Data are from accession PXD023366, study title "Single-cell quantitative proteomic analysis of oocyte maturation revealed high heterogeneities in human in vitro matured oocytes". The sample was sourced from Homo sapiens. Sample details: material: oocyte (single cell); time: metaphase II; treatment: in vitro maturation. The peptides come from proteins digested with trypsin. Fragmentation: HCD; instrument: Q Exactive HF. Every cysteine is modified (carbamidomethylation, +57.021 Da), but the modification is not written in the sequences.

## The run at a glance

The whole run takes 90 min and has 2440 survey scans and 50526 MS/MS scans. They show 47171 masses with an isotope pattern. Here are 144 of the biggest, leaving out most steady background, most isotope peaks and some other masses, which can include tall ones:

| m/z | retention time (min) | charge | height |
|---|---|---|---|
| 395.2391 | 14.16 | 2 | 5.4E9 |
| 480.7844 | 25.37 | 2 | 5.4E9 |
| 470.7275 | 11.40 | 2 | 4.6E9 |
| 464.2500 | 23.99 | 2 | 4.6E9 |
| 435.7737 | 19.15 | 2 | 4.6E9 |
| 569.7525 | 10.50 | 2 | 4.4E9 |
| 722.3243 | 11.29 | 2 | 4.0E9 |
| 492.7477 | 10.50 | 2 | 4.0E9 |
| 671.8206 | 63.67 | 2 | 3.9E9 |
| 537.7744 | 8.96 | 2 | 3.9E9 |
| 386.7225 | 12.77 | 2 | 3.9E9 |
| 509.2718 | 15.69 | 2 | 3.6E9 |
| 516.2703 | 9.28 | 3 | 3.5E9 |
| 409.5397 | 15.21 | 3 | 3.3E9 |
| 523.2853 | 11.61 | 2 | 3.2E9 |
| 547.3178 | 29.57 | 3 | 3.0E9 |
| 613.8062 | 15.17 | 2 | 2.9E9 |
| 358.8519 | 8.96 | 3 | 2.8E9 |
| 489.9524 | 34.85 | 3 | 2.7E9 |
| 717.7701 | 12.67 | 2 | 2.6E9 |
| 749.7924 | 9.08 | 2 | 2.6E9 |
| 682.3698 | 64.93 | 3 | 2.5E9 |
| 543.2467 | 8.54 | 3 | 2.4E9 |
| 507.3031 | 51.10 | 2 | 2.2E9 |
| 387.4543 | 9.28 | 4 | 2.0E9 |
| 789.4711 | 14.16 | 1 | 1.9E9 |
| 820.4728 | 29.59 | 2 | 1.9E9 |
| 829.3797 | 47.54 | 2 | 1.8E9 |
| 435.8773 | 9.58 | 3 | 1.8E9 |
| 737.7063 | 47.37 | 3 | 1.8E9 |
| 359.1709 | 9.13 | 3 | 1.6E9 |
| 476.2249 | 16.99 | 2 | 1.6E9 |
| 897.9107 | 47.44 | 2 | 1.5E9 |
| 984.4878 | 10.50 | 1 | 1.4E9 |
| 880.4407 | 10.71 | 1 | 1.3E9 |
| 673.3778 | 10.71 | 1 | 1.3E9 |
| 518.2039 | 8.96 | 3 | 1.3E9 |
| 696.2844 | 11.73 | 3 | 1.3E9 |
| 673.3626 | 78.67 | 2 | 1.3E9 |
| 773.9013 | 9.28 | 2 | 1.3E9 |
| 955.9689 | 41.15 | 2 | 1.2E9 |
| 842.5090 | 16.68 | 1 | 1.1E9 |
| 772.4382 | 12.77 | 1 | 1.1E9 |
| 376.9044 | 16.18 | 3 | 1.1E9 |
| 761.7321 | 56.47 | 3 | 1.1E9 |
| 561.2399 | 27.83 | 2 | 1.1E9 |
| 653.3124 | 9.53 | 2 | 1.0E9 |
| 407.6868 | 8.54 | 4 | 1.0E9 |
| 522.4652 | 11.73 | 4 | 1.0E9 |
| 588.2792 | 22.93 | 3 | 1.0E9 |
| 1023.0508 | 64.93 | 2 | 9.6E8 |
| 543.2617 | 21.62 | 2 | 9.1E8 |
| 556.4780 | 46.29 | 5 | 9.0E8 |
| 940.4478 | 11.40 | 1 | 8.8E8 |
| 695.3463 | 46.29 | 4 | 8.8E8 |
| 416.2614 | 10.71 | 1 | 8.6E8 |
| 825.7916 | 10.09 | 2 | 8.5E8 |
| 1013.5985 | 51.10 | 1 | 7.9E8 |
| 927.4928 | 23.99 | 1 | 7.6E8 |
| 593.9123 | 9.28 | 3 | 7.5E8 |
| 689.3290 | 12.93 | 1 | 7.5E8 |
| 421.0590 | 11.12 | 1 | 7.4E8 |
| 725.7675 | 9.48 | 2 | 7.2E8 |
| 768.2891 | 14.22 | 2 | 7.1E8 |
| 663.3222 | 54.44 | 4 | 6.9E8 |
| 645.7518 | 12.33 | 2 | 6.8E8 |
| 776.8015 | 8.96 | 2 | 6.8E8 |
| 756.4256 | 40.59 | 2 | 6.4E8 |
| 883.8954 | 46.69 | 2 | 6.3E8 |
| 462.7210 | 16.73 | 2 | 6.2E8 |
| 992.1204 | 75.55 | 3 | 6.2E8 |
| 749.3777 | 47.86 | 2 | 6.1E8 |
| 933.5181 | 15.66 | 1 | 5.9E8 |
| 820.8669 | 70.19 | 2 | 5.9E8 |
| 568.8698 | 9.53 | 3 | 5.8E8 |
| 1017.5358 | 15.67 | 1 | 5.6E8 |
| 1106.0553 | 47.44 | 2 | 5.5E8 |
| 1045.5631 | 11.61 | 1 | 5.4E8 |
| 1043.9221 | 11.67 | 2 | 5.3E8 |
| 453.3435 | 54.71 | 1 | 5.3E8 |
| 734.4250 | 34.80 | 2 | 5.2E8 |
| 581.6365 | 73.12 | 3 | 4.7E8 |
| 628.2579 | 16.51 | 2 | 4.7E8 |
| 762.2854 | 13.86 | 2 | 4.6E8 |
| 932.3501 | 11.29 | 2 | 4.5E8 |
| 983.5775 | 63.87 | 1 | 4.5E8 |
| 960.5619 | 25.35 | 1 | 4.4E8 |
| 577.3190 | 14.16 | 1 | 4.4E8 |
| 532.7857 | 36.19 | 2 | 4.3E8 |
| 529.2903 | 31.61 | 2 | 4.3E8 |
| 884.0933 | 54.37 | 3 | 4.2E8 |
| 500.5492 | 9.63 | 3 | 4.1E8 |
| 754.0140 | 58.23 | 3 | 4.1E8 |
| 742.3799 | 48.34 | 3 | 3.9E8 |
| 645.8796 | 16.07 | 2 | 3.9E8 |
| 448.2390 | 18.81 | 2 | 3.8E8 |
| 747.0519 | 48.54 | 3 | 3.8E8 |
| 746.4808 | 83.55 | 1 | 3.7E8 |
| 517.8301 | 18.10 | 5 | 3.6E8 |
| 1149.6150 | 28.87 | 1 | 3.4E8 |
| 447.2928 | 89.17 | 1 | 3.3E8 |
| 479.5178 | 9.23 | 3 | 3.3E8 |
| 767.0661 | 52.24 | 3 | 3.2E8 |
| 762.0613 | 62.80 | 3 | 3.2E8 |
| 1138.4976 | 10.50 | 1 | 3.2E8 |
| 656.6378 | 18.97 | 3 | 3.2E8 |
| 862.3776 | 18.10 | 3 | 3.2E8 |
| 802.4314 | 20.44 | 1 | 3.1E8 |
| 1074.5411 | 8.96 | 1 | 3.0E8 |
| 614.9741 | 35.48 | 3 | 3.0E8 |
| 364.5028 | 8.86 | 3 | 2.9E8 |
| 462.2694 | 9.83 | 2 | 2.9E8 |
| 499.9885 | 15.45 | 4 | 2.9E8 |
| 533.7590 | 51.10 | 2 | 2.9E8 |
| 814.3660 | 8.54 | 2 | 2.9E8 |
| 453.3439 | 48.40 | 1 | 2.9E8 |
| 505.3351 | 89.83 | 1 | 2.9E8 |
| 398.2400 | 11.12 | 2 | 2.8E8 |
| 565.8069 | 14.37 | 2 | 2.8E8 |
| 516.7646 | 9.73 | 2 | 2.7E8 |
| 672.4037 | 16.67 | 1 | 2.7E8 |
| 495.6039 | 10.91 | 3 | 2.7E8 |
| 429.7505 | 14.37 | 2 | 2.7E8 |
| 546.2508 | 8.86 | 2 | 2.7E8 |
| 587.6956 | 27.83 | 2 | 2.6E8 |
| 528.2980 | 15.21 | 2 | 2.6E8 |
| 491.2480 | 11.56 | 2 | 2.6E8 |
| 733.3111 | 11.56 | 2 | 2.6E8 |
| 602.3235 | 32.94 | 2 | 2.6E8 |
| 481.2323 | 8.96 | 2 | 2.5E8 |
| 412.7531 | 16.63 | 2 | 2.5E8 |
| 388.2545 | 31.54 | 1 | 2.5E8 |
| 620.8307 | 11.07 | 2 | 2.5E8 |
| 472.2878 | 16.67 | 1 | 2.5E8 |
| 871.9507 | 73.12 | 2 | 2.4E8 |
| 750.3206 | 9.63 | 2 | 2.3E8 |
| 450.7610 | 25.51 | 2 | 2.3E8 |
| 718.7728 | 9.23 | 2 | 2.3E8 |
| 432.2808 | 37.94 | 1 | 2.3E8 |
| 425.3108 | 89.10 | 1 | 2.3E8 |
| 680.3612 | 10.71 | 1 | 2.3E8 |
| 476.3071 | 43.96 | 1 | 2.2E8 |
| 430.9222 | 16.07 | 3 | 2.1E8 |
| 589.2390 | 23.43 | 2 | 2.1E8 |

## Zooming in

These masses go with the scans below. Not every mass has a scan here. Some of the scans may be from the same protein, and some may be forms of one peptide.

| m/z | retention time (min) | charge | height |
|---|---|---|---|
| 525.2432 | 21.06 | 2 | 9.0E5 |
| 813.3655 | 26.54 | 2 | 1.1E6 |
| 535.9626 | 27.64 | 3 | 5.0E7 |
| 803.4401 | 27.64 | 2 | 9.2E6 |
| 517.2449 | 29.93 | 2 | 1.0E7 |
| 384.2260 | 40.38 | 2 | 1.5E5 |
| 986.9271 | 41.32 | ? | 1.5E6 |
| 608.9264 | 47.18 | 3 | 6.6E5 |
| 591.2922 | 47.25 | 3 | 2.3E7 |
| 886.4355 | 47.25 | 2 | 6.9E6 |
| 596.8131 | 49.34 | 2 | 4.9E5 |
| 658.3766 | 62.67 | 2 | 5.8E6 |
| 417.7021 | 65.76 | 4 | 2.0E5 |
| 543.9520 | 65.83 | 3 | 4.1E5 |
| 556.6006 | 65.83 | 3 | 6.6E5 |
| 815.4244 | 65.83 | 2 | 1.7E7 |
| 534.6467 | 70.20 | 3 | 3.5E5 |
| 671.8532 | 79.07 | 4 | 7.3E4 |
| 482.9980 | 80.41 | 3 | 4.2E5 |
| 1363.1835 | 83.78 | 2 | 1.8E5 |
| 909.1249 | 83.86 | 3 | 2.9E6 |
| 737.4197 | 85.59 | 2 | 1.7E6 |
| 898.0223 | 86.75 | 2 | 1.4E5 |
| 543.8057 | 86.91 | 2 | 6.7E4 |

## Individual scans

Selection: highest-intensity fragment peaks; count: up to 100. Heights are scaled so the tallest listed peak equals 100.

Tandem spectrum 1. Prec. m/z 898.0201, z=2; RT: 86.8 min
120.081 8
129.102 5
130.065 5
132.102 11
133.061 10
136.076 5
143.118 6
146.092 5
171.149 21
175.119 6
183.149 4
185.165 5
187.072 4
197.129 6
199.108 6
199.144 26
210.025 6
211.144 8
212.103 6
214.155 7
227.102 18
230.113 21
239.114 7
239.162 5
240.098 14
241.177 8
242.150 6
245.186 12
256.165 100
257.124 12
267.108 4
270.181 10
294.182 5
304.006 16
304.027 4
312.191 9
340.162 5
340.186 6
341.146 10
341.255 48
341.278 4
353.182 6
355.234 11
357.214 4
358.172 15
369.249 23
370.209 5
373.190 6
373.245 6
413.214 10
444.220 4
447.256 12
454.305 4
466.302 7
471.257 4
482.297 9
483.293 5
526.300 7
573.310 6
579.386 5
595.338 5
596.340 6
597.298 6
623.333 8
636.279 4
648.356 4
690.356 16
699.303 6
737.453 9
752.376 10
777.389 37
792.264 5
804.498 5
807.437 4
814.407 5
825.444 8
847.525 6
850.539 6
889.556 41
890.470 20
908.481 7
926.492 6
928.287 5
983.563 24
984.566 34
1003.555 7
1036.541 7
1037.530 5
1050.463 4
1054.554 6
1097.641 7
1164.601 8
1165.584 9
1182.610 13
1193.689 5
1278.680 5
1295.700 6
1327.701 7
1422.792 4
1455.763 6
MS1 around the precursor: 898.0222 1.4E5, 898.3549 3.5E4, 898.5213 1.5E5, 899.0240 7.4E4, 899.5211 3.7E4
Ranked matches:
- VVGLPLTGLNTQTQQLL [99%]
Peaks accounted for: 132.102 y1, 245.186 y2, 373.245 y3, 199.144 b2, 256.165 b3, 369.249 b4, 466.302 b5, 579.386 b6, 737.453 b8, 850.539 b9, 1193.689 b12, 1422.792 b14, 355.234 y3-H2O, 483.293 y4-H2O, 171.149 a2, 341.255 a4, 270.181 internal VGL, 294.182 internal PLT-H2O, 312.191 internal PLT, 340.162 internal QTQ-H2O, 358.172 internal QTQ, 370.209 internal QQL, 471.257 internal TQQL, 482.297 internal PLTGL, 596.340 internal PLTGLN

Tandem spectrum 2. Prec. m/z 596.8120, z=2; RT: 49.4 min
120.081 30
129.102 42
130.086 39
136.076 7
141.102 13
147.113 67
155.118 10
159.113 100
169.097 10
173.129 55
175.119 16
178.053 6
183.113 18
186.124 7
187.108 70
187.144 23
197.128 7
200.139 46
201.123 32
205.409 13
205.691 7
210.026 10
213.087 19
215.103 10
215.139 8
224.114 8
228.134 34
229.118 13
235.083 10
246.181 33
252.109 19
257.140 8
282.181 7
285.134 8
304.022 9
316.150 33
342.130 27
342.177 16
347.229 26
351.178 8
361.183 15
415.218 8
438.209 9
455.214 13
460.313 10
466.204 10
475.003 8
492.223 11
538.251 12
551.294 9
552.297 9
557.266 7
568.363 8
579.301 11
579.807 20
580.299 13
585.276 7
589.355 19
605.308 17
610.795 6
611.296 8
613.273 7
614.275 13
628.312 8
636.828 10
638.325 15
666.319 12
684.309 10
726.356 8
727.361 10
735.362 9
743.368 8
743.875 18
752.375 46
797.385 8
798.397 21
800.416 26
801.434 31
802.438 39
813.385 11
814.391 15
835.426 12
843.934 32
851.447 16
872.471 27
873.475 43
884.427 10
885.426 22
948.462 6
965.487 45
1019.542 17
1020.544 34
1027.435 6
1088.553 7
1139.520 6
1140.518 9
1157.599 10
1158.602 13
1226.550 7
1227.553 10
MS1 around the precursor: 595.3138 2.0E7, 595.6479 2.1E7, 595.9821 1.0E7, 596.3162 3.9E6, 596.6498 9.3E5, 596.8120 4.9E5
Ranked matches:
- NLNVFLMGER [99%]
Peaks accounted for: 175.119 y1, 361.183 y3, 492.223 y4, 605.308 y5, 752.375 y6, 851.447 y7, 965.487 y8, 228.134 b2, 342.177 b3, 948.462 y8-NH3, 200.139 a2, 120.081 F immonium

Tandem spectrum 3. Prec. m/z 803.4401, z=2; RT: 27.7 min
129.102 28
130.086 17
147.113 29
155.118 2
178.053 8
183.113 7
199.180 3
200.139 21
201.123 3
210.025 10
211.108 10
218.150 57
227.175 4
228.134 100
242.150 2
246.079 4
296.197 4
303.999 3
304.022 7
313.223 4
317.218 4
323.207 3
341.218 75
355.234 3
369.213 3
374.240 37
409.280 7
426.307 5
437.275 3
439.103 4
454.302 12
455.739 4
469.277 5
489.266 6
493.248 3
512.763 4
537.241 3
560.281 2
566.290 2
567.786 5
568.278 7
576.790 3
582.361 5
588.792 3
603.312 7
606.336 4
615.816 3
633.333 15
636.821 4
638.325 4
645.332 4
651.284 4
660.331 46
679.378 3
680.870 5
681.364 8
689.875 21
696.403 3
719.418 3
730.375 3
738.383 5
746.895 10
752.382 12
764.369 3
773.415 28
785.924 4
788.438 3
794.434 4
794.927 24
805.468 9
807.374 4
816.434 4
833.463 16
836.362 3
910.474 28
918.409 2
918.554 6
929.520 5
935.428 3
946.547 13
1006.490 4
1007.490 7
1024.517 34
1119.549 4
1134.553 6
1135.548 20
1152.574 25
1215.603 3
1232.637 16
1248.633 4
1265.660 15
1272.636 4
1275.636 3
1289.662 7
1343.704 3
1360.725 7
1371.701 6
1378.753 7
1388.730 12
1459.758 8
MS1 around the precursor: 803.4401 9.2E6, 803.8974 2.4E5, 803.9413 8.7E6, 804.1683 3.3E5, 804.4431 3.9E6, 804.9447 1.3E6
Ranked matches:
- LNLLQNHLGNDGVAK [99%]
Peaks accounted for: 147.113 y1, 218.150 y2, 317.218 y3, 374.240 y4, 489.266 y5, 603.312 y6, 660.331 y7, 773.415 y8, 910.474 y9, 455.739 y9++, 1024.517 y10, 512.763 y10++, 1152.574 y11, 576.790 y11++, 1265.660 y12, 633.333 y12++, 1378.753 y13, 689.875 y13++, 746.895 y14++, 228.134 b2, 341.218 b3, 454.302 b4, 582.361 b5, 696.403 b6, 833.463 b7, 946.547 b8, 1232.637 b11, 1289.662 b12, 645.332 b12++, 1388.730 b13, 1459.758 b14, 129.102 y1-H2O, 130.086 y1-NH3, 201.123 y2-NH3, 1007.490 y10-NH3, 1135.548 y11-NH3, 567.786 y11-H2O++, 568.278 y11-NH3++, 1248.633 y12-NH3, 1360.725 y13-H2O, 680.870 y13-H2O++, 681.364 y13-NH3++, 738.383 y14-NH3++, 211.108 b2-NH3, 323.207 b3-H2O, 437.275 b4-NH3, 679.378 b6-NH3, 816.434 b7-NH3, 929.520 b8-NH3, 1215.603 b11-NH3, 1272.636 b12-NH3, 636.821 b12-NH3++, 1371.701 b13-NH3, 200.139 a2, 313.223 a3, 426.307 a4, 805.468 a7, 918.554 a8, 794.434 p-H2O++, 794.927 p-NH3++, 199.180 internal LL-CO, 227.175 internal LL, 242.150 internal LQ, 355.234 internal LLQ, 469.277 internal NLLQ, 493.248 internal LQNH

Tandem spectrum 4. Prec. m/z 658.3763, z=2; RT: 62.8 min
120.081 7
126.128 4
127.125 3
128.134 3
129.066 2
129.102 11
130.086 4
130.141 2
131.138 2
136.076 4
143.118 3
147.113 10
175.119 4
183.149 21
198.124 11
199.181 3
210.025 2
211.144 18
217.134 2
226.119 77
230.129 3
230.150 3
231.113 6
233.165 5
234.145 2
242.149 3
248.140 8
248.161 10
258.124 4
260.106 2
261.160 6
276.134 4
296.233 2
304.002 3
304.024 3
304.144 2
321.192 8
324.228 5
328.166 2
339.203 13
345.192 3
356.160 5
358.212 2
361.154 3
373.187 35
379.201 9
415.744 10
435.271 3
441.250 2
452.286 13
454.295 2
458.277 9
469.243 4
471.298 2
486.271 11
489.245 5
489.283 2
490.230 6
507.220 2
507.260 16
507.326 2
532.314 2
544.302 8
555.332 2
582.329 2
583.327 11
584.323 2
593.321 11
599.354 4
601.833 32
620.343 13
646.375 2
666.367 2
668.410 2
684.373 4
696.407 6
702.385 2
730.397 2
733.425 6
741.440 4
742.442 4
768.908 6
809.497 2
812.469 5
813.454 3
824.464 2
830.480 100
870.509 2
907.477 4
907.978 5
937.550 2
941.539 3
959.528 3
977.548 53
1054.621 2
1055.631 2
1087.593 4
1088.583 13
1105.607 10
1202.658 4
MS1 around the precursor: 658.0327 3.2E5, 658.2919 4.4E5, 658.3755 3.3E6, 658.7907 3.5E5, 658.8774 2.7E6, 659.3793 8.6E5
Ranked matches:
- LPQFPLIQMTK [99%]
Peaks accounted for: 147.113 y1, 248.161 y2, 379.201 y3, 507.260 y4, 620.343 y5, 733.425 y6, 830.480 y7, 415.744 y7++, 977.548 y8, 489.283 y8++, 1105.607 y9, 1202.658 y10, 601.833 y10++, 211.144 b2, 339.203 b3, 486.271 b4, 583.327 b5, 696.407 b6, 809.497 b7, 937.550 b8, 129.102 y1-H2O, 130.086 y1-NH3, 230.150 y2-H2O, 489.245 y4-H2O, 490.230 y4-NH3, 358.212 y6-H2O++, 812.469 y7-H2O, 813.454 y7-NH3, 1087.593 y9-H2O, 1088.583 y9-NH3, 544.302 y9-H2O++, 593.321 y10-NH3++, 321.192 b3-H2O, 469.243 b4-NH3, 183.149 a2, 458.277 a4, 555.332 a5, 668.410 a6, 198.124 internal PQ-CO, 226.119 internal PQ, 242.149 internal IQ, 248.140 internal QF-CO, 260.106 internal QM, 276.134 internal QF, 324.228 internal PLI, 361.154 internal QMT, 373.187 internal PQF, 452.286 internal PLIQ, 471.298 internal FPLI, 684.373 internal PLIQMT, 120.081 F immonium

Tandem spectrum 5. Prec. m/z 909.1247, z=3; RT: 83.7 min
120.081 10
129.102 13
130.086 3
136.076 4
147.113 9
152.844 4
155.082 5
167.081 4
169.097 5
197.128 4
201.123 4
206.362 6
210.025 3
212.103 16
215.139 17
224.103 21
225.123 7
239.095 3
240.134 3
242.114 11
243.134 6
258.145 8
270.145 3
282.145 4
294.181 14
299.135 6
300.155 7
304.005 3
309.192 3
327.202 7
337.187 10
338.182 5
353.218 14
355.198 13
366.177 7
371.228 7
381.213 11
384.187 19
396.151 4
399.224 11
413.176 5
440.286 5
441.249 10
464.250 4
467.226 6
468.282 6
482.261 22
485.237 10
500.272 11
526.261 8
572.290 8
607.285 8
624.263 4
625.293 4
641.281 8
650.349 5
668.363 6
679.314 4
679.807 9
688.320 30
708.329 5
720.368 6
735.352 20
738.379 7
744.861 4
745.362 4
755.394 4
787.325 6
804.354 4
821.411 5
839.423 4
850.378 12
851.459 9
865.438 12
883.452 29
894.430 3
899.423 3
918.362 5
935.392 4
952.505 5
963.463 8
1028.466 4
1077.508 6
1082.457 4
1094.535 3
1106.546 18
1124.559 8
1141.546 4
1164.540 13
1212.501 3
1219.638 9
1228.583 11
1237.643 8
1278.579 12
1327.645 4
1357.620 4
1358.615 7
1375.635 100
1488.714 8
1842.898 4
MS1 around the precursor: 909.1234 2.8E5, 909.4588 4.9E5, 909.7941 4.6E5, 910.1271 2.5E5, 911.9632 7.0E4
Ranked matches:
- EIGVTPASQPGSIIPNSNLDYMFFK [99%]
Peaks accounted for: 147.113 y1, 294.181 y2, 441.249 y3, 572.290 y4, 735.352 y5, 850.378 y6, 963.463 y7, 1077.508 y8, 1164.540 y9, 1278.579 y10, 1375.635 y11, 688.320 y11++, 1488.714 y12, 744.861 y12++, 1842.898 y16, 243.134 b2, 300.155 b3, 399.224 b4, 500.272 b5, 668.363 b7, 755.394 b8, 883.452 b9, 1124.559 b12, 1237.643 b13, 129.102 y1-H2O, 130.086 y1-NH3, 1357.620 y11-H2O, 1358.615 y11-NH3, 679.314 y11-H2O++, 679.807 y11-NH3++, 225.123 b2-H2O, 282.145 b3-H2O, 381.213 b4-H2O, 482.261 b5-H2O, 650.349 b7-H2O, 865.438 b9-H2O, 1106.546 b12-H2O, 1219.638 b13-H2O, 215.139 a2, 371.228 a4, 155.082 internal PG, 169.097 internal PA, 201.123 internal VT, 212.103 internal PN, 224.103 internal PGS-H2O, 240.134 internal GVT-H2O, 242.114 internal PGS, 258.145 internal GVT, 270.145 internal TPA, 299.135 internal PNS, 355.198 internal GVTP, 384.187 internal PASQ, 413.176 internal PNSN, 468.282 internal PGSII, 526.261 internal PNSNL, 120.081 F immonium, 136.076 Y immonium, 745.362 y12++ isotope

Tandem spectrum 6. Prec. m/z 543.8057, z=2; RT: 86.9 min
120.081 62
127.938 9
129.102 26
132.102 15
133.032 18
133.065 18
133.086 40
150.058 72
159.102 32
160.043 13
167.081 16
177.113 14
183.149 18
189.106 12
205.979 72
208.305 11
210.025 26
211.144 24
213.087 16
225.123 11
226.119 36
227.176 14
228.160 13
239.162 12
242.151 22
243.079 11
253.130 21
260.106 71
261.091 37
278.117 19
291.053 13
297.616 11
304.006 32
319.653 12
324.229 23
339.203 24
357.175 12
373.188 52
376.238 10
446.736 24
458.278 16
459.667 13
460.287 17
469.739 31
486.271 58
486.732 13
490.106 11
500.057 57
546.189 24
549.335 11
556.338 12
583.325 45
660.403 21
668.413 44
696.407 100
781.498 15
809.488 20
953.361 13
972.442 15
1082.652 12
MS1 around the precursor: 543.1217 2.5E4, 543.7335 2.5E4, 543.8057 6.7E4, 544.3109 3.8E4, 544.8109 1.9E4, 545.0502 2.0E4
Relative to scan 4, the neutral mass is about 229.14 Da lighter. Shared peaks include that scan's b2, b3, b4, b5, b6 and b7. Moved by the same mass: scan 4's y3 to 150.058 (y1 here), y4 to 278.117 (y2 here).
Ranked matches:
- LPQFPLIQM [99%]
Peaks accounted for: 150.058 y1, 278.117 y2, 211.144 b2, 339.203 b3, 486.271 b4, 583.325 b5, 696.407 b6, 809.488 b7, 260.106 y2-H2O, 261.091 y2-NH3, 373.188 y3-H2O, 183.149 a2, 458.278 a4, 668.413 a6, 781.498 a7, 324.229 internal PLI, 120.081 F immonium

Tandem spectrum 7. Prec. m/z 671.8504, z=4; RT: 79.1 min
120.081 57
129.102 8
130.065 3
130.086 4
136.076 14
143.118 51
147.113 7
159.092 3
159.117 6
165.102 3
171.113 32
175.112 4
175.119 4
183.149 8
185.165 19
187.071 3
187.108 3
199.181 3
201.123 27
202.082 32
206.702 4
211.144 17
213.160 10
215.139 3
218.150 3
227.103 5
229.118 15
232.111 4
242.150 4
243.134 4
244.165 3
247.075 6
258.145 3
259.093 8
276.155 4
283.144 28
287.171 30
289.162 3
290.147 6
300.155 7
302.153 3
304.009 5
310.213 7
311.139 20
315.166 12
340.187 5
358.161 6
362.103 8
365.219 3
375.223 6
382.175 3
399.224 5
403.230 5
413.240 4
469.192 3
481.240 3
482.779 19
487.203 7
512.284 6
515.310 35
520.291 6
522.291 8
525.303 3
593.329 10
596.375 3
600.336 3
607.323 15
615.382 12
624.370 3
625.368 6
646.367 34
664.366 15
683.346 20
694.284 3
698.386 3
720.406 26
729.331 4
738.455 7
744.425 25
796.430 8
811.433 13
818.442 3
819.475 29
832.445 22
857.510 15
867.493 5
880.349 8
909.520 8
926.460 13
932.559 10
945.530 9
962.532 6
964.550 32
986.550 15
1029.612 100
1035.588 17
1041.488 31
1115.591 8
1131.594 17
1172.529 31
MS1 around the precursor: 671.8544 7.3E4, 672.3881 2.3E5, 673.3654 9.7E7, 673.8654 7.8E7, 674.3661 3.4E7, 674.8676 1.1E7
Ranked matches:
- CVGFTEADVSVLQAANILLPSNTHK [90%]
Peaks accounted for: 147.113 y1, 683.346 y6, 796.430 y7, 909.520 y8, 403.230 y11+++, 664.366 y19+++, 694.284 b6, 880.349 b8, 129.102 y1-H2O, 130.086 y1-NH3, 232.111 a2, 120.081 F immonium

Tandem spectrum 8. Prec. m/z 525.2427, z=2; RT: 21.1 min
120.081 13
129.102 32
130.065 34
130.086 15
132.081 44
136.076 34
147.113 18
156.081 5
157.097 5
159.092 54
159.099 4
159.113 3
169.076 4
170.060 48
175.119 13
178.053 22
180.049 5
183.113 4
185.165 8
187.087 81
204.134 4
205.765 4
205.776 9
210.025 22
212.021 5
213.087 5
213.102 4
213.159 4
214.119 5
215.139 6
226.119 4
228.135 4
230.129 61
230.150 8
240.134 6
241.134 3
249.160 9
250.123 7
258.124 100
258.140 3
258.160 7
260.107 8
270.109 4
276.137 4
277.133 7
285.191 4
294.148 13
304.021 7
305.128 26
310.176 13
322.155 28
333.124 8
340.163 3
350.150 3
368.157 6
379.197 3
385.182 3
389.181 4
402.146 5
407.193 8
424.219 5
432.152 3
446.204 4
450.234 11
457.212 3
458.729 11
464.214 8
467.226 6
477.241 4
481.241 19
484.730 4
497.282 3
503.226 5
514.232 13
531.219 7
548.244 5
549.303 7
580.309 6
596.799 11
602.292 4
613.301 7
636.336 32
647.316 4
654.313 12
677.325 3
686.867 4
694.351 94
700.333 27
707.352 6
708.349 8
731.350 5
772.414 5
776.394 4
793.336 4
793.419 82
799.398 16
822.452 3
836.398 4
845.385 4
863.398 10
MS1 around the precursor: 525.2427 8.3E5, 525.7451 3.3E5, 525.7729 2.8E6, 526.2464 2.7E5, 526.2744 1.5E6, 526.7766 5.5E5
Ranked matches:
- WYSVGYM(ox)K [99%]
Peaks accounted for: 147.113 y1, 294.148 y2, 457.212 y3, 514.232 y4, 613.301 y5, 700.333 y6, 863.398 y7, 350.150 b2, 129.102 y1-H2O, 130.086 y1-NH3, 230.150 y2-CH4SO, 276.137 y2-H2O, 450.234 y4-CH4SO, 549.303 y5-CH4SO, 636.336 y6-CH4SO, 799.398 y7-CH4SO, 845.385 y7-H2O, 322.155 a2, 136.076 Y immonium, 159.092 W immonium

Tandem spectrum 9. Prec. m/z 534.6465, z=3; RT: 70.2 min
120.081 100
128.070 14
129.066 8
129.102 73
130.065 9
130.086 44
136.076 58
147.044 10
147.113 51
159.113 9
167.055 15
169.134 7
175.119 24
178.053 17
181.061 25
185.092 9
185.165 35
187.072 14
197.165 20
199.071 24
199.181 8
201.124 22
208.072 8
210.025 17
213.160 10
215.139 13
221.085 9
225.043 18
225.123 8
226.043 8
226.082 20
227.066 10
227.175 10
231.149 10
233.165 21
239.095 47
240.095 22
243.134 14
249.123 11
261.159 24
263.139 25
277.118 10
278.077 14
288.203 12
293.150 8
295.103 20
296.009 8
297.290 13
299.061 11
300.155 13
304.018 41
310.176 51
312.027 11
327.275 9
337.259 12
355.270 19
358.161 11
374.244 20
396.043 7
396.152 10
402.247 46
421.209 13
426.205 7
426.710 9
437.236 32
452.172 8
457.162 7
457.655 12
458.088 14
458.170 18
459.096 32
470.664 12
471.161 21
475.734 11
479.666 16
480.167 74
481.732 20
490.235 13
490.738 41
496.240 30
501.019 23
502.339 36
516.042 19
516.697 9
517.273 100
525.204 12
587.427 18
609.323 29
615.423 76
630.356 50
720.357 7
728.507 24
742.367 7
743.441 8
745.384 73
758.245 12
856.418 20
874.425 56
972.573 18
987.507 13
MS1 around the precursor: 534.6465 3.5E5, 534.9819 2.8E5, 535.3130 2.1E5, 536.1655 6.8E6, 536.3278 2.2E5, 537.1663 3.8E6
Ranked matches:
- KLLFILEDLDNIR [99%]
Peaks accounted for: 175.119 y1, 288.203 y2, 402.247 y3, 517.273 y4, 630.356 y5, 745.384 y6, 874.425 y7, 987.507 y8, 355.270 b3, 502.339 b4, 615.423 b5, 728.507 b6, 972.573 b8, 856.418 y7-H2O, 337.259 b3-H2O, 169.134 b3-H2O++, 327.275 a3, 587.427 a5, 358.161 internal LED, 374.244 internal LLF, 120.081 F immonium

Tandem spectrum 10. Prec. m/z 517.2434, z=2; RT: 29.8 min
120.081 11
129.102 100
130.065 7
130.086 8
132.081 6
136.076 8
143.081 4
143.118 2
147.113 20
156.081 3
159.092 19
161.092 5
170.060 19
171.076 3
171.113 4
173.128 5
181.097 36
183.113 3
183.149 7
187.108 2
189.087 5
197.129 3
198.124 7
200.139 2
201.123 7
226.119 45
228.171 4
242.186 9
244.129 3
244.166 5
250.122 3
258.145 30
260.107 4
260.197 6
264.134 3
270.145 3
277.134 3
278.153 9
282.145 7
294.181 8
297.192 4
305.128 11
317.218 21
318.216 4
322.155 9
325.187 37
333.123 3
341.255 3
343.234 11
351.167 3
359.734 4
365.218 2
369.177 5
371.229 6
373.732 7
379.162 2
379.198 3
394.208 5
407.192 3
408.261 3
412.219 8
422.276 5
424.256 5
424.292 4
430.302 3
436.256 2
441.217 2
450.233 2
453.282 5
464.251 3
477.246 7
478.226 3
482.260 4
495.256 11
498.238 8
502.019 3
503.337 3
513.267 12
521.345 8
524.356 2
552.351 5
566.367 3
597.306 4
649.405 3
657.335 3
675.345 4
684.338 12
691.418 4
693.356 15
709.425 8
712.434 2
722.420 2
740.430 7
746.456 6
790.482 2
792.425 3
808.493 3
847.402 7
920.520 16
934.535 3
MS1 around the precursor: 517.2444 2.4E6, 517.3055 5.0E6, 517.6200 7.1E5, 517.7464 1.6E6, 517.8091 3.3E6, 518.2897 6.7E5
Against scan 8, this peptide measures about 16.00 Da lighter. The peaks in common include scan 8's y1. Shifted by that mass: scan 8's y2 to 278.153, y3 to 441.217, y4 to 498.238, y5 to 597.306, y6 to 684.338.
Ranked matches:
- WYSVGYMK [90%]
Peaks accounted for: 147.113 y1, 278.153 y2, 441.217 y3, 498.238 y4, 597.306 y5, 684.338 y6, 847.402 y7, 129.102 y1-H2O, 130.086 y1-NH3, 322.155 a2, 136.076 Y immonium, 159.092 W immonium

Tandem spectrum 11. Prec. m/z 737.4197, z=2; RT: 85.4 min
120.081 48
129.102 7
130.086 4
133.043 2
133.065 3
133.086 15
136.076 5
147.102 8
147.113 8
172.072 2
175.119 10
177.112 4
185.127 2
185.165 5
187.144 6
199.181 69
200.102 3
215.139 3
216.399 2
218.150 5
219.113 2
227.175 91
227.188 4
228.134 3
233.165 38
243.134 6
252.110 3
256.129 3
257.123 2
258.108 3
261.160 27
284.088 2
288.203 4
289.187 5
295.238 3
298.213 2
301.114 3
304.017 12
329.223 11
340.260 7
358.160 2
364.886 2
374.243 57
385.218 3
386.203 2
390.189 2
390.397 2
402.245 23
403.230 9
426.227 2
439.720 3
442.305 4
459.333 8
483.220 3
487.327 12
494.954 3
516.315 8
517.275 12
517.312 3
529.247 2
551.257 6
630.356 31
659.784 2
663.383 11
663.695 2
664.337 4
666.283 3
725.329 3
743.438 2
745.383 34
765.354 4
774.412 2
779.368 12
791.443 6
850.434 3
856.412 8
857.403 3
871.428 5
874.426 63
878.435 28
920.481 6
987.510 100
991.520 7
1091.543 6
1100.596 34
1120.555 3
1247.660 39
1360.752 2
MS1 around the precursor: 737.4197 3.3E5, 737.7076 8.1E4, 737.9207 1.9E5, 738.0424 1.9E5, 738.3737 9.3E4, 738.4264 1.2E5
Compared with scan 9, the neutral mass is about 128.09 Da lighter. The peaks in common include scan 9's y1, y2, y3, y4, y5, y6, y7 and y8. Moved by the same mass: that scan's b3 to 227.175 (b2 here), b4 to 374.243 (b3 here), b5 to 487.327 (b4 here).
Ranked matches:
- LLFILEDLDNIR [99%]
Peaks accounted for: 175.119 y1, 288.203 y2, 402.245 y3, 517.275 y4, 630.356 y5, 745.383 y6, 874.426 y7, 987.510 y8, 1100.596 y9, 1247.660 y10, 1360.752 y11, 227.175 b2, 374.243 b3, 487.327 b4, 385.218 y3-NH3, 856.412 y7-H2O, 857.403 y7-NH3, 199.181 a2, 459.333 a4, 215.139 internal LE-CO, 228.134 internal NI, 233.165 internal LF-CO, 243.134 internal LE, 261.160 internal LF, 358.160 internal LED, 120.081 F immonium
Looks chimeric with: LGEHNIDVLEGNEQFINAAK/3 at m/z 737.71, with 147.113 y1, 218.150 y2, 289.187 y3, 403.230 y4, 516.315 y5, 551.257 b5, 663.383 y6, 664.337 b6, 779.368 b7, 791.443 y7, 878.435 b8, 920.481 y8, 991.520 b9, 1091.543 y10

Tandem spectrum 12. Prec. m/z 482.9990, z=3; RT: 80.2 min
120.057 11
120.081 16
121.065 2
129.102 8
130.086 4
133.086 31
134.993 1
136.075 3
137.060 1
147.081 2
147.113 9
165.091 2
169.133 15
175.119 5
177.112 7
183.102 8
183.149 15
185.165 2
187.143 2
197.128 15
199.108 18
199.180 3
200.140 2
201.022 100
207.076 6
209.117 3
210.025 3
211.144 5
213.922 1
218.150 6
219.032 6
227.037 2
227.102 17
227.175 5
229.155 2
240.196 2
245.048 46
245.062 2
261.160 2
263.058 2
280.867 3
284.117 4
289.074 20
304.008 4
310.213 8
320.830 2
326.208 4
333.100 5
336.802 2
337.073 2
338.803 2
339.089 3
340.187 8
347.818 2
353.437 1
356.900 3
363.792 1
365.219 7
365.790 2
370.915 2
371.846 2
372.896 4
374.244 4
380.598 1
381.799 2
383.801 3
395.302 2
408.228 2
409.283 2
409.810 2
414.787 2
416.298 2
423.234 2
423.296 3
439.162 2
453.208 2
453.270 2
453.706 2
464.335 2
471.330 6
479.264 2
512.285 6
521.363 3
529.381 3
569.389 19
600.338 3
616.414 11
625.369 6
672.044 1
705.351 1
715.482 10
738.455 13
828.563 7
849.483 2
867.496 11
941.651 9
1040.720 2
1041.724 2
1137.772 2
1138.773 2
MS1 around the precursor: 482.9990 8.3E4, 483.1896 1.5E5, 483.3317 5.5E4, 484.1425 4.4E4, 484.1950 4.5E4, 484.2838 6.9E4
Ranked matches:
- VPIPVLLVSLLKR [99%]
Peaks accounted for: 175.119 y1, 416.298 y3, 529.381 y4, 616.414 y5, 715.482 y6, 828.563 y7, 414.787 y7++, 941.651 y8, 471.330 y8++, 1040.720 y9, 1137.772 y10, 569.389 y10++, 197.128 b2, 310.213 b3, 200.140 y3-NH3++, 169.133 a2, 1041.724 y9 isotope, 1138.773 y10 isotope

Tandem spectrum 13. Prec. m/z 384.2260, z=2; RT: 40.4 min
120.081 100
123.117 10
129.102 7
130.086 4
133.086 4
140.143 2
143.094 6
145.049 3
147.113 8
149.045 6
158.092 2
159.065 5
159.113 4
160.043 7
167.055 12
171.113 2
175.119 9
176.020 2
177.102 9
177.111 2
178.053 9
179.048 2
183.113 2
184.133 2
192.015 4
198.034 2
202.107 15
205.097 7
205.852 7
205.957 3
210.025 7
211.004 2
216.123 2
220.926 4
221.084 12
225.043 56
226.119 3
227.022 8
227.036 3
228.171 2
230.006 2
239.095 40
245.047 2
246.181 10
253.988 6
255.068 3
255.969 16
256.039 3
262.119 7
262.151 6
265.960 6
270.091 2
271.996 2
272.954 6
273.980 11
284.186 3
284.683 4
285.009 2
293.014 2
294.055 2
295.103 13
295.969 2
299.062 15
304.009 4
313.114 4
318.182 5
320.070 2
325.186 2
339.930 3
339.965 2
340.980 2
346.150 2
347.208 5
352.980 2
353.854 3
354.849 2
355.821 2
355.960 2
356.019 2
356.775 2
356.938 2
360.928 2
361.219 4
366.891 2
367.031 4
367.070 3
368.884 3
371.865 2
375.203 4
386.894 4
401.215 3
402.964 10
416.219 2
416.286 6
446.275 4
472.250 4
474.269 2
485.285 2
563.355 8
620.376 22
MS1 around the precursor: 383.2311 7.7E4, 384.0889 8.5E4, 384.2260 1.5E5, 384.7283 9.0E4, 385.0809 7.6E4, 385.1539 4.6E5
Ranked matches:
- FGFGLVK [75%]
Peaks accounted for: 147.113 y1, 246.181 y2, 416.286 y4, 563.355 y5, 620.376 y6, 205.097 b2, 129.102 y1-H2O, 130.086 y1-NH3, 228.171 y2-H2O, 177.102 a2, 262.119 internal GFG, 318.182 internal FGL, 375.203 internal GFGL, 120.081 F immonium

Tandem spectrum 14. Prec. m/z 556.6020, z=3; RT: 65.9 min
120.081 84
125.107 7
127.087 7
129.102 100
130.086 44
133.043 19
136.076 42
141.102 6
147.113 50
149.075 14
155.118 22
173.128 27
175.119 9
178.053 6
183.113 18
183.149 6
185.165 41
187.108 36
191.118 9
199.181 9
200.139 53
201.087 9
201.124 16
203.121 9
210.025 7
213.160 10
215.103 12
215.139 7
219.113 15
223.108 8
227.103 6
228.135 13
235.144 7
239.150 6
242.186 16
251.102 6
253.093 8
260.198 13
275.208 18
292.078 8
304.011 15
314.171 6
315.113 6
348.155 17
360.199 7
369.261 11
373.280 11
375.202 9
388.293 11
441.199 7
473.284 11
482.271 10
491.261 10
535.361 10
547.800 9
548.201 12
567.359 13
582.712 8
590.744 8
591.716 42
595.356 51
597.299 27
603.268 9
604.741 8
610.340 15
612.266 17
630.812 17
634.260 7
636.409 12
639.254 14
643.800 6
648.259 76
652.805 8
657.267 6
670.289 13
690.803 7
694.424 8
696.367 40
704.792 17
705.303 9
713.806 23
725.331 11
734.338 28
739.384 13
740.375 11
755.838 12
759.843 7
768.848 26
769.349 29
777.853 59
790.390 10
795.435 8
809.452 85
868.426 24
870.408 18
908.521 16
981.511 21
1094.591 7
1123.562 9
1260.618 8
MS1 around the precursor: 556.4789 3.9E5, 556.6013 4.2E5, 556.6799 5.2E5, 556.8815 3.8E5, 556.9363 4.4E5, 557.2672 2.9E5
Ranked matches:
- LSYVSTASGFEDLLK, carrying a potassium ion in place of a proton (+37.956 Da) at an undetermined site [90%]
Peaks accounted for: 147.113 y1, 260.198 y2, 373.280 y3, 603.268 y11++, 652.805 y12++, 734.338 y13++, 777.853 y14++, 201.124 b2, 129.102 y1-H2O, 130.086 y1-NH3, 242.186 y2-H2O, 643.800 y12-H2O++, 725.331 y13-H2O++, 768.848 y14-H2O++, 769.349 y14-NH3++, 183.113 b2-H2O, 173.128 a2, 120.081 F immonium, 136.076 Y immonium

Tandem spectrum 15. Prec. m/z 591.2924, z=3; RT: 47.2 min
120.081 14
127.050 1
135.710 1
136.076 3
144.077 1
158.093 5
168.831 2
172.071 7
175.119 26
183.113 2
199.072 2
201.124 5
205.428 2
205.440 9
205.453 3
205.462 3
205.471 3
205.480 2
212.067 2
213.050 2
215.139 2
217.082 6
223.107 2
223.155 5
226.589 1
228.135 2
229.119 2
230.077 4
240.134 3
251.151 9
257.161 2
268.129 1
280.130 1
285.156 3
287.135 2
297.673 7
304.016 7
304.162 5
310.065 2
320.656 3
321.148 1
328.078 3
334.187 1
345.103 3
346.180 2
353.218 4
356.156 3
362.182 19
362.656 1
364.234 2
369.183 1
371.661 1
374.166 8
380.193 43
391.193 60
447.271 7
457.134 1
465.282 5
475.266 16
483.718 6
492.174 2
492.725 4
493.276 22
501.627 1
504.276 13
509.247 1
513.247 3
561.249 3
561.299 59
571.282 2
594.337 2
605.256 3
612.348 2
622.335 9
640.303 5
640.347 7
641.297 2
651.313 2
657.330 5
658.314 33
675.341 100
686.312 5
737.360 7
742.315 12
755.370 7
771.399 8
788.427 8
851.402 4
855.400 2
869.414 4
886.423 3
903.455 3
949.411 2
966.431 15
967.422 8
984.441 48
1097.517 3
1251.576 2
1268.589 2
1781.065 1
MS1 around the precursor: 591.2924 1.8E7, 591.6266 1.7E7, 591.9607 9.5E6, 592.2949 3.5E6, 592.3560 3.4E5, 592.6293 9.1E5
Ranked matches:
- ELHIFDNDLNGISER [99%]
Peaks accounted for: 175.119 y1, 304.162 y2, 391.193 y3, 504.276 y4, 561.299 y5, 675.341 y6, 788.427 y7, 903.455 y8, 509.247 y9++, 640.303 y11++, 380.193 b3, 493.276 b4, 640.347 b5, 755.370 b6, 869.414 b7, 984.441 b8, 492.725 b8++, 1097.517 b9, 1268.589 b11, 158.093 y1-NH3, 287.135 y2-NH3, 374.166 y3-NH3, 657.330 y6-H2O, 658.314 y6-NH3, 771.399 y7-NH3, 886.423 y8-NH3, 362.182 b3-H2O, 475.266 b4-H2O, 622.335 b5-H2O, 737.360 b6-H2O, 369.183 b6-H2O++, 851.402 b7-H2O, 966.431 b8-H2O, 967.422 b8-NH3, 483.718 b8-H2O++, 215.139 a2, 465.282 a4, 612.348 a5, 144.077 internal NG-CO, 172.071 internal NG, 183.113 internal IS-H2O, 199.072 internal SE-H2O, 201.124 internal IS, 217.082 internal SE, 223.155 internal LH-CO, 228.135 internal LN, 229.119 internal DL, 230.077 internal DN, 251.151 internal LH, 285.156 internal LNG, 345.103 internal DND, 364.234 internal LHI, 492.174 internal FDND, 513.247 internal HIFD, 120.081 F immonium

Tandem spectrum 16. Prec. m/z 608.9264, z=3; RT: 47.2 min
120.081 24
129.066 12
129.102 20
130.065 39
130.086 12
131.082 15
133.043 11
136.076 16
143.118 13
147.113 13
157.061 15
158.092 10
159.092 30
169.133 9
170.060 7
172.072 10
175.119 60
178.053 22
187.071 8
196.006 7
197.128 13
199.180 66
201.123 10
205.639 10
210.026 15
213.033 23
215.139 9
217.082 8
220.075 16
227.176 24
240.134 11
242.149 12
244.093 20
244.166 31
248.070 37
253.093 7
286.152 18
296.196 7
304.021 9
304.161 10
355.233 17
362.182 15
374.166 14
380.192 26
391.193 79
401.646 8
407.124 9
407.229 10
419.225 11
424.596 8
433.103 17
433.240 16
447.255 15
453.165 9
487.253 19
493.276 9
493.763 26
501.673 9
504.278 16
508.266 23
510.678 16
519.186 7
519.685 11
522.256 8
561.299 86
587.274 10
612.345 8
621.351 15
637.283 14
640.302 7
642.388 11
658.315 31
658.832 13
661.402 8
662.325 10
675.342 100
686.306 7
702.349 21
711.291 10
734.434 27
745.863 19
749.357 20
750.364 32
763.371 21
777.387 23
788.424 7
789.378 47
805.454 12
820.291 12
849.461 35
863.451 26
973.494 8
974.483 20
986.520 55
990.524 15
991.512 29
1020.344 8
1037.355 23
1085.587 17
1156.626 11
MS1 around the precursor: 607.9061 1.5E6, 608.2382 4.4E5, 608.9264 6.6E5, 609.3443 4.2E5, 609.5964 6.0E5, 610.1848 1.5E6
Compared with scan 15, the neutral mass is about 52.90 Da heavier. The peaks in common include scan 15's y1, y2, y3, y4, y5, y6, y7 and y11++. Shifted by that mass: scan 15's b3 to 433.103, b8 to 1037.355.
Ranked matches:
- ELHIFDNDLNGISER + an iron(III) ion in place of three protons (+52.911 Da) (site open) [90%]
Peaks accounted for: 175.119 y1, 304.161 y2, 391.193 y3, 504.278 y4, 561.299 y5, 675.342 y6, 788.424 y7, 640.302 y11++, 433.103 b3, 1037.355 b8, 158.092 y1-NH3, 286.152 y2-H2O, 374.166 y3-NH3, 487.253 y4-NH3, 658.315 y6-NH3, 120.081 F immonium

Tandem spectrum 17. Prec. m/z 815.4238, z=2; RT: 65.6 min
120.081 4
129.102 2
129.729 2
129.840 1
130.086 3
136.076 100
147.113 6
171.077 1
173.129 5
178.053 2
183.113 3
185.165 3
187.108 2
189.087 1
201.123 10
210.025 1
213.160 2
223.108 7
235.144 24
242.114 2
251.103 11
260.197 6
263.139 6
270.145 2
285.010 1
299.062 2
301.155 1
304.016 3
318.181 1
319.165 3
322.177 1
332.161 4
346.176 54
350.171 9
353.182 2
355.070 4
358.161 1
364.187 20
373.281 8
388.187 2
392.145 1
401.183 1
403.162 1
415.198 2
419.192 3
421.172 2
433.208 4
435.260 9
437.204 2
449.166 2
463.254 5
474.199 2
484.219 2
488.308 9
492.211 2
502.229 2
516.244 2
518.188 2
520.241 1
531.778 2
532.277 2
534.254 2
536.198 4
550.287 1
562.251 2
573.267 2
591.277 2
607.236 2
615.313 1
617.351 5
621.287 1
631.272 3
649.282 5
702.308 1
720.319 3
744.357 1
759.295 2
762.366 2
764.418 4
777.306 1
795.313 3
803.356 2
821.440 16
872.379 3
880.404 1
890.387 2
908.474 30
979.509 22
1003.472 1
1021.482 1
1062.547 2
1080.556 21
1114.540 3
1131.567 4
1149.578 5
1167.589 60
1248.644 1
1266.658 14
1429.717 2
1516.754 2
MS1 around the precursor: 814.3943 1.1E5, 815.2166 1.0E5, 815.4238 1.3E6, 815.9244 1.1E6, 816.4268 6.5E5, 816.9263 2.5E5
Against scan 14, the neutral mass is about 37.95 Da lighter. Shared peaks include that scan's b2, y1, y2 and y3.
Ranked matches:
- LSYVSTASGFEDLLK [99%]
Peaks accounted for: 147.113 y1, 260.197 y2, 373.281 y3, 488.308 y4, 617.351 y5, 764.418 y6, 821.440 y7, 908.474 y8, 979.509 y9, 1080.556 y10, 1167.589 y11, 1266.658 y12, 1429.717 y13, 1516.754 y14, 201.123 b2, 364.187 b3, 463.254 b4, 550.287 b5, 129.102 y1-H2O, 130.086 y1-NH3, 1062.547 y10-H2O, 531.778 y10-H2O++, 1149.578 y11-H2O, 1248.644 y12-H2O, 183.113 b2-H2O, 346.176 b3-H2O, 532.277 b5-H2O, 173.129 a2, 435.260 a4, 171.077 internal ST-H2O, 187.108 internal VS, 189.087 internal ST, 223.108 internal SY-CO, 235.144 internal YV-CO, 251.103 internal SY, 263.139 internal YV, 332.161 internal SYV-H2O, 350.171 internal SYV, 358.161 internal EDL, 392.145 internal FED, 421.172 internal SGFE, 437.204 internal SYVS, 449.166 internal GFED, 120.081 F immonium, 136.076 Y immonium

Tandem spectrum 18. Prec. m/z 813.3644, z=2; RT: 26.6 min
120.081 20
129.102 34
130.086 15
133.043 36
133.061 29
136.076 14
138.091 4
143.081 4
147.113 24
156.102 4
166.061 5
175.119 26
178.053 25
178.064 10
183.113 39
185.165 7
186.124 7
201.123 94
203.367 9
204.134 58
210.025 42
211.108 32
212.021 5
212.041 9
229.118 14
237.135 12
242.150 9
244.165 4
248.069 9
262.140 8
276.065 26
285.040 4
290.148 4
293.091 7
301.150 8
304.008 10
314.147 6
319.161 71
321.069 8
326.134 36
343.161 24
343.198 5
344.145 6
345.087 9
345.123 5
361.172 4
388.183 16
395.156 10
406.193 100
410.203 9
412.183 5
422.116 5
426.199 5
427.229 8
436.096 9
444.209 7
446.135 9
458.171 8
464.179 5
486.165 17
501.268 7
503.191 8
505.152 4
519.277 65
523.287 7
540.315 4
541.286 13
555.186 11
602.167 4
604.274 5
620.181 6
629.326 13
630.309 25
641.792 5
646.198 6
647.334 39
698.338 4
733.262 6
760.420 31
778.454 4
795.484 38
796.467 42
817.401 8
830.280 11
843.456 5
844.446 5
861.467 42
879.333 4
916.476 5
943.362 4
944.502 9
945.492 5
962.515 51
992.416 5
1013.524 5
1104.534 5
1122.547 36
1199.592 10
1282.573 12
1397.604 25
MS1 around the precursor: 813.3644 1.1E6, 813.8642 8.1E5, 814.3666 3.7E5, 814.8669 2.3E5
Ranked matches:
- EVDCCTTLQLSN(deam)GK [99%]
Peaks accounted for: 147.113 y1, 204.134 y2, 319.161 y3, 406.193 y4, 519.277 y5, 647.334 y6, 760.420 y7, 861.467 y8, 962.515 y9, 1122.547 y10, 1282.573 y11, 641.792 y11++, 1397.604 y12, 229.118 b2, 344.145 b3, 129.102 y1-H2O, 130.086 y1-NH3, 186.124 y2-H2O, 301.150 y3-H2O, 388.183 y4-H2O, 501.268 y5-H2O, 629.326 y6-H2O, 630.309 y6-NH3, 843.456 y8-H2O, 844.446 y8-NH3, 944.502 y9-H2O, 945.492 y9-NH3, 1104.534 y10-H2O, 211.108 b2-H2O, 326.134 b3-H2O, 486.165 b4-H2O, 646.198 b5-H2O, 201.123 a2, 242.150 internal LQ, 248.069 internal DC-CO, 276.065 internal DC, 321.069 internal CC, 343.198 internal TLQ, 422.116 internal CCT, 436.096 internal DCC, 444.209 internal QLSN(deam), 133.043 C(cam) immonium

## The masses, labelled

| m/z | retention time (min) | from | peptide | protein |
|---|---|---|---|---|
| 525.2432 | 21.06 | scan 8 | WYSVGYM(ox)K | NLRP11 |
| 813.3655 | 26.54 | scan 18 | EVDCCTTLQLSN(deam)GK | NLRP11 |
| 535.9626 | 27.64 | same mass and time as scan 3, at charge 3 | LNLLQNHLGNDGVAK | NLRP11 |
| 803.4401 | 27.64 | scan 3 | LNLLQNHLGNDGVAK | NLRP11 |
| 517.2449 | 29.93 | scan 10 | WYSVGYMK | NLRP11 |
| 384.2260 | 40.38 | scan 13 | FGFGLVK (uncertain) | VDAC2, if the peptide is right |
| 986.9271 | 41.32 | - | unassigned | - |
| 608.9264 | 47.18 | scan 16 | ELHIFDNDLNGISER with an iron(III) ion in place of three protons (+52.911 Da) (unlocalised) | NLRP11 |
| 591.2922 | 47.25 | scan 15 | ELHIFDNDLNGISER | NLRP11 |
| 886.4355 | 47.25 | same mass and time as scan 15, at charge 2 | ELHIFDNDLNGISER | NLRP11 |
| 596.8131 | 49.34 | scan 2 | NLNVFLMGER | NLRP11 |
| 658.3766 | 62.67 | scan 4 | LPQFPLIQMTK | NLRP11 |
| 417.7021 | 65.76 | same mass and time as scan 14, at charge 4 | LSYVSTASGFEDLLK with a potassium ion in place of a proton (+37.956 Da); the site is not settled | NLRP11 |
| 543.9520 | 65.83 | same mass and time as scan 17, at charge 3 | LSYVSTASGFEDLLK | NLRP11 |
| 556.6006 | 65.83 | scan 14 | LSYVSTASGFEDLLK and a potassium ion in place of a proton (+37.956 Da), position not fixed by the fragments | NLRP11 |
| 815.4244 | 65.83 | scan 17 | LSYVSTASGFEDLLK | NLRP11 |
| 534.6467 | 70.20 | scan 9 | KLLFILEDLDNIR | NLRP11 |
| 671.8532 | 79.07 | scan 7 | CVGFTEADVSVLQAANILLPSNTHK | NLRP11 |
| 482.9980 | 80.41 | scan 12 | VPIPVLLVSLLKR | NLRP11 |
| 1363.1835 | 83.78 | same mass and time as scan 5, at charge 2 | EIGVTPASQPGSIIPNSNLDYMFFK | NLRP11 |
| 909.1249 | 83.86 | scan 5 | EIGVTPASQPGSIIPNSNLDYMFFK | NLRP11 |
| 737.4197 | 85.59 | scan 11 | LLFILEDLDNIR | NLRP11 |
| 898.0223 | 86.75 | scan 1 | VVGLPLTGLNTQTQQLL | NLRP11 |
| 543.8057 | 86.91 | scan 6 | LPQFPLIQM | NLRP11 |

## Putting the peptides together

- Scans 1, 2, 3, 4, 5, 6, 7, 8, 9, 10, 11, 12, 14, 15, 16, 17 and 18: 14 peptides of NACHT, LRR and PYD domains-containing protein 11 (NLRP11, P59045). These scans cover residues 39-49, 146-155, 223-235, 253-265, 291-304, 419-443, 523-530, 637-651, 669-683, 922-936, 950-966 and 990-1014 of its 1033 residues.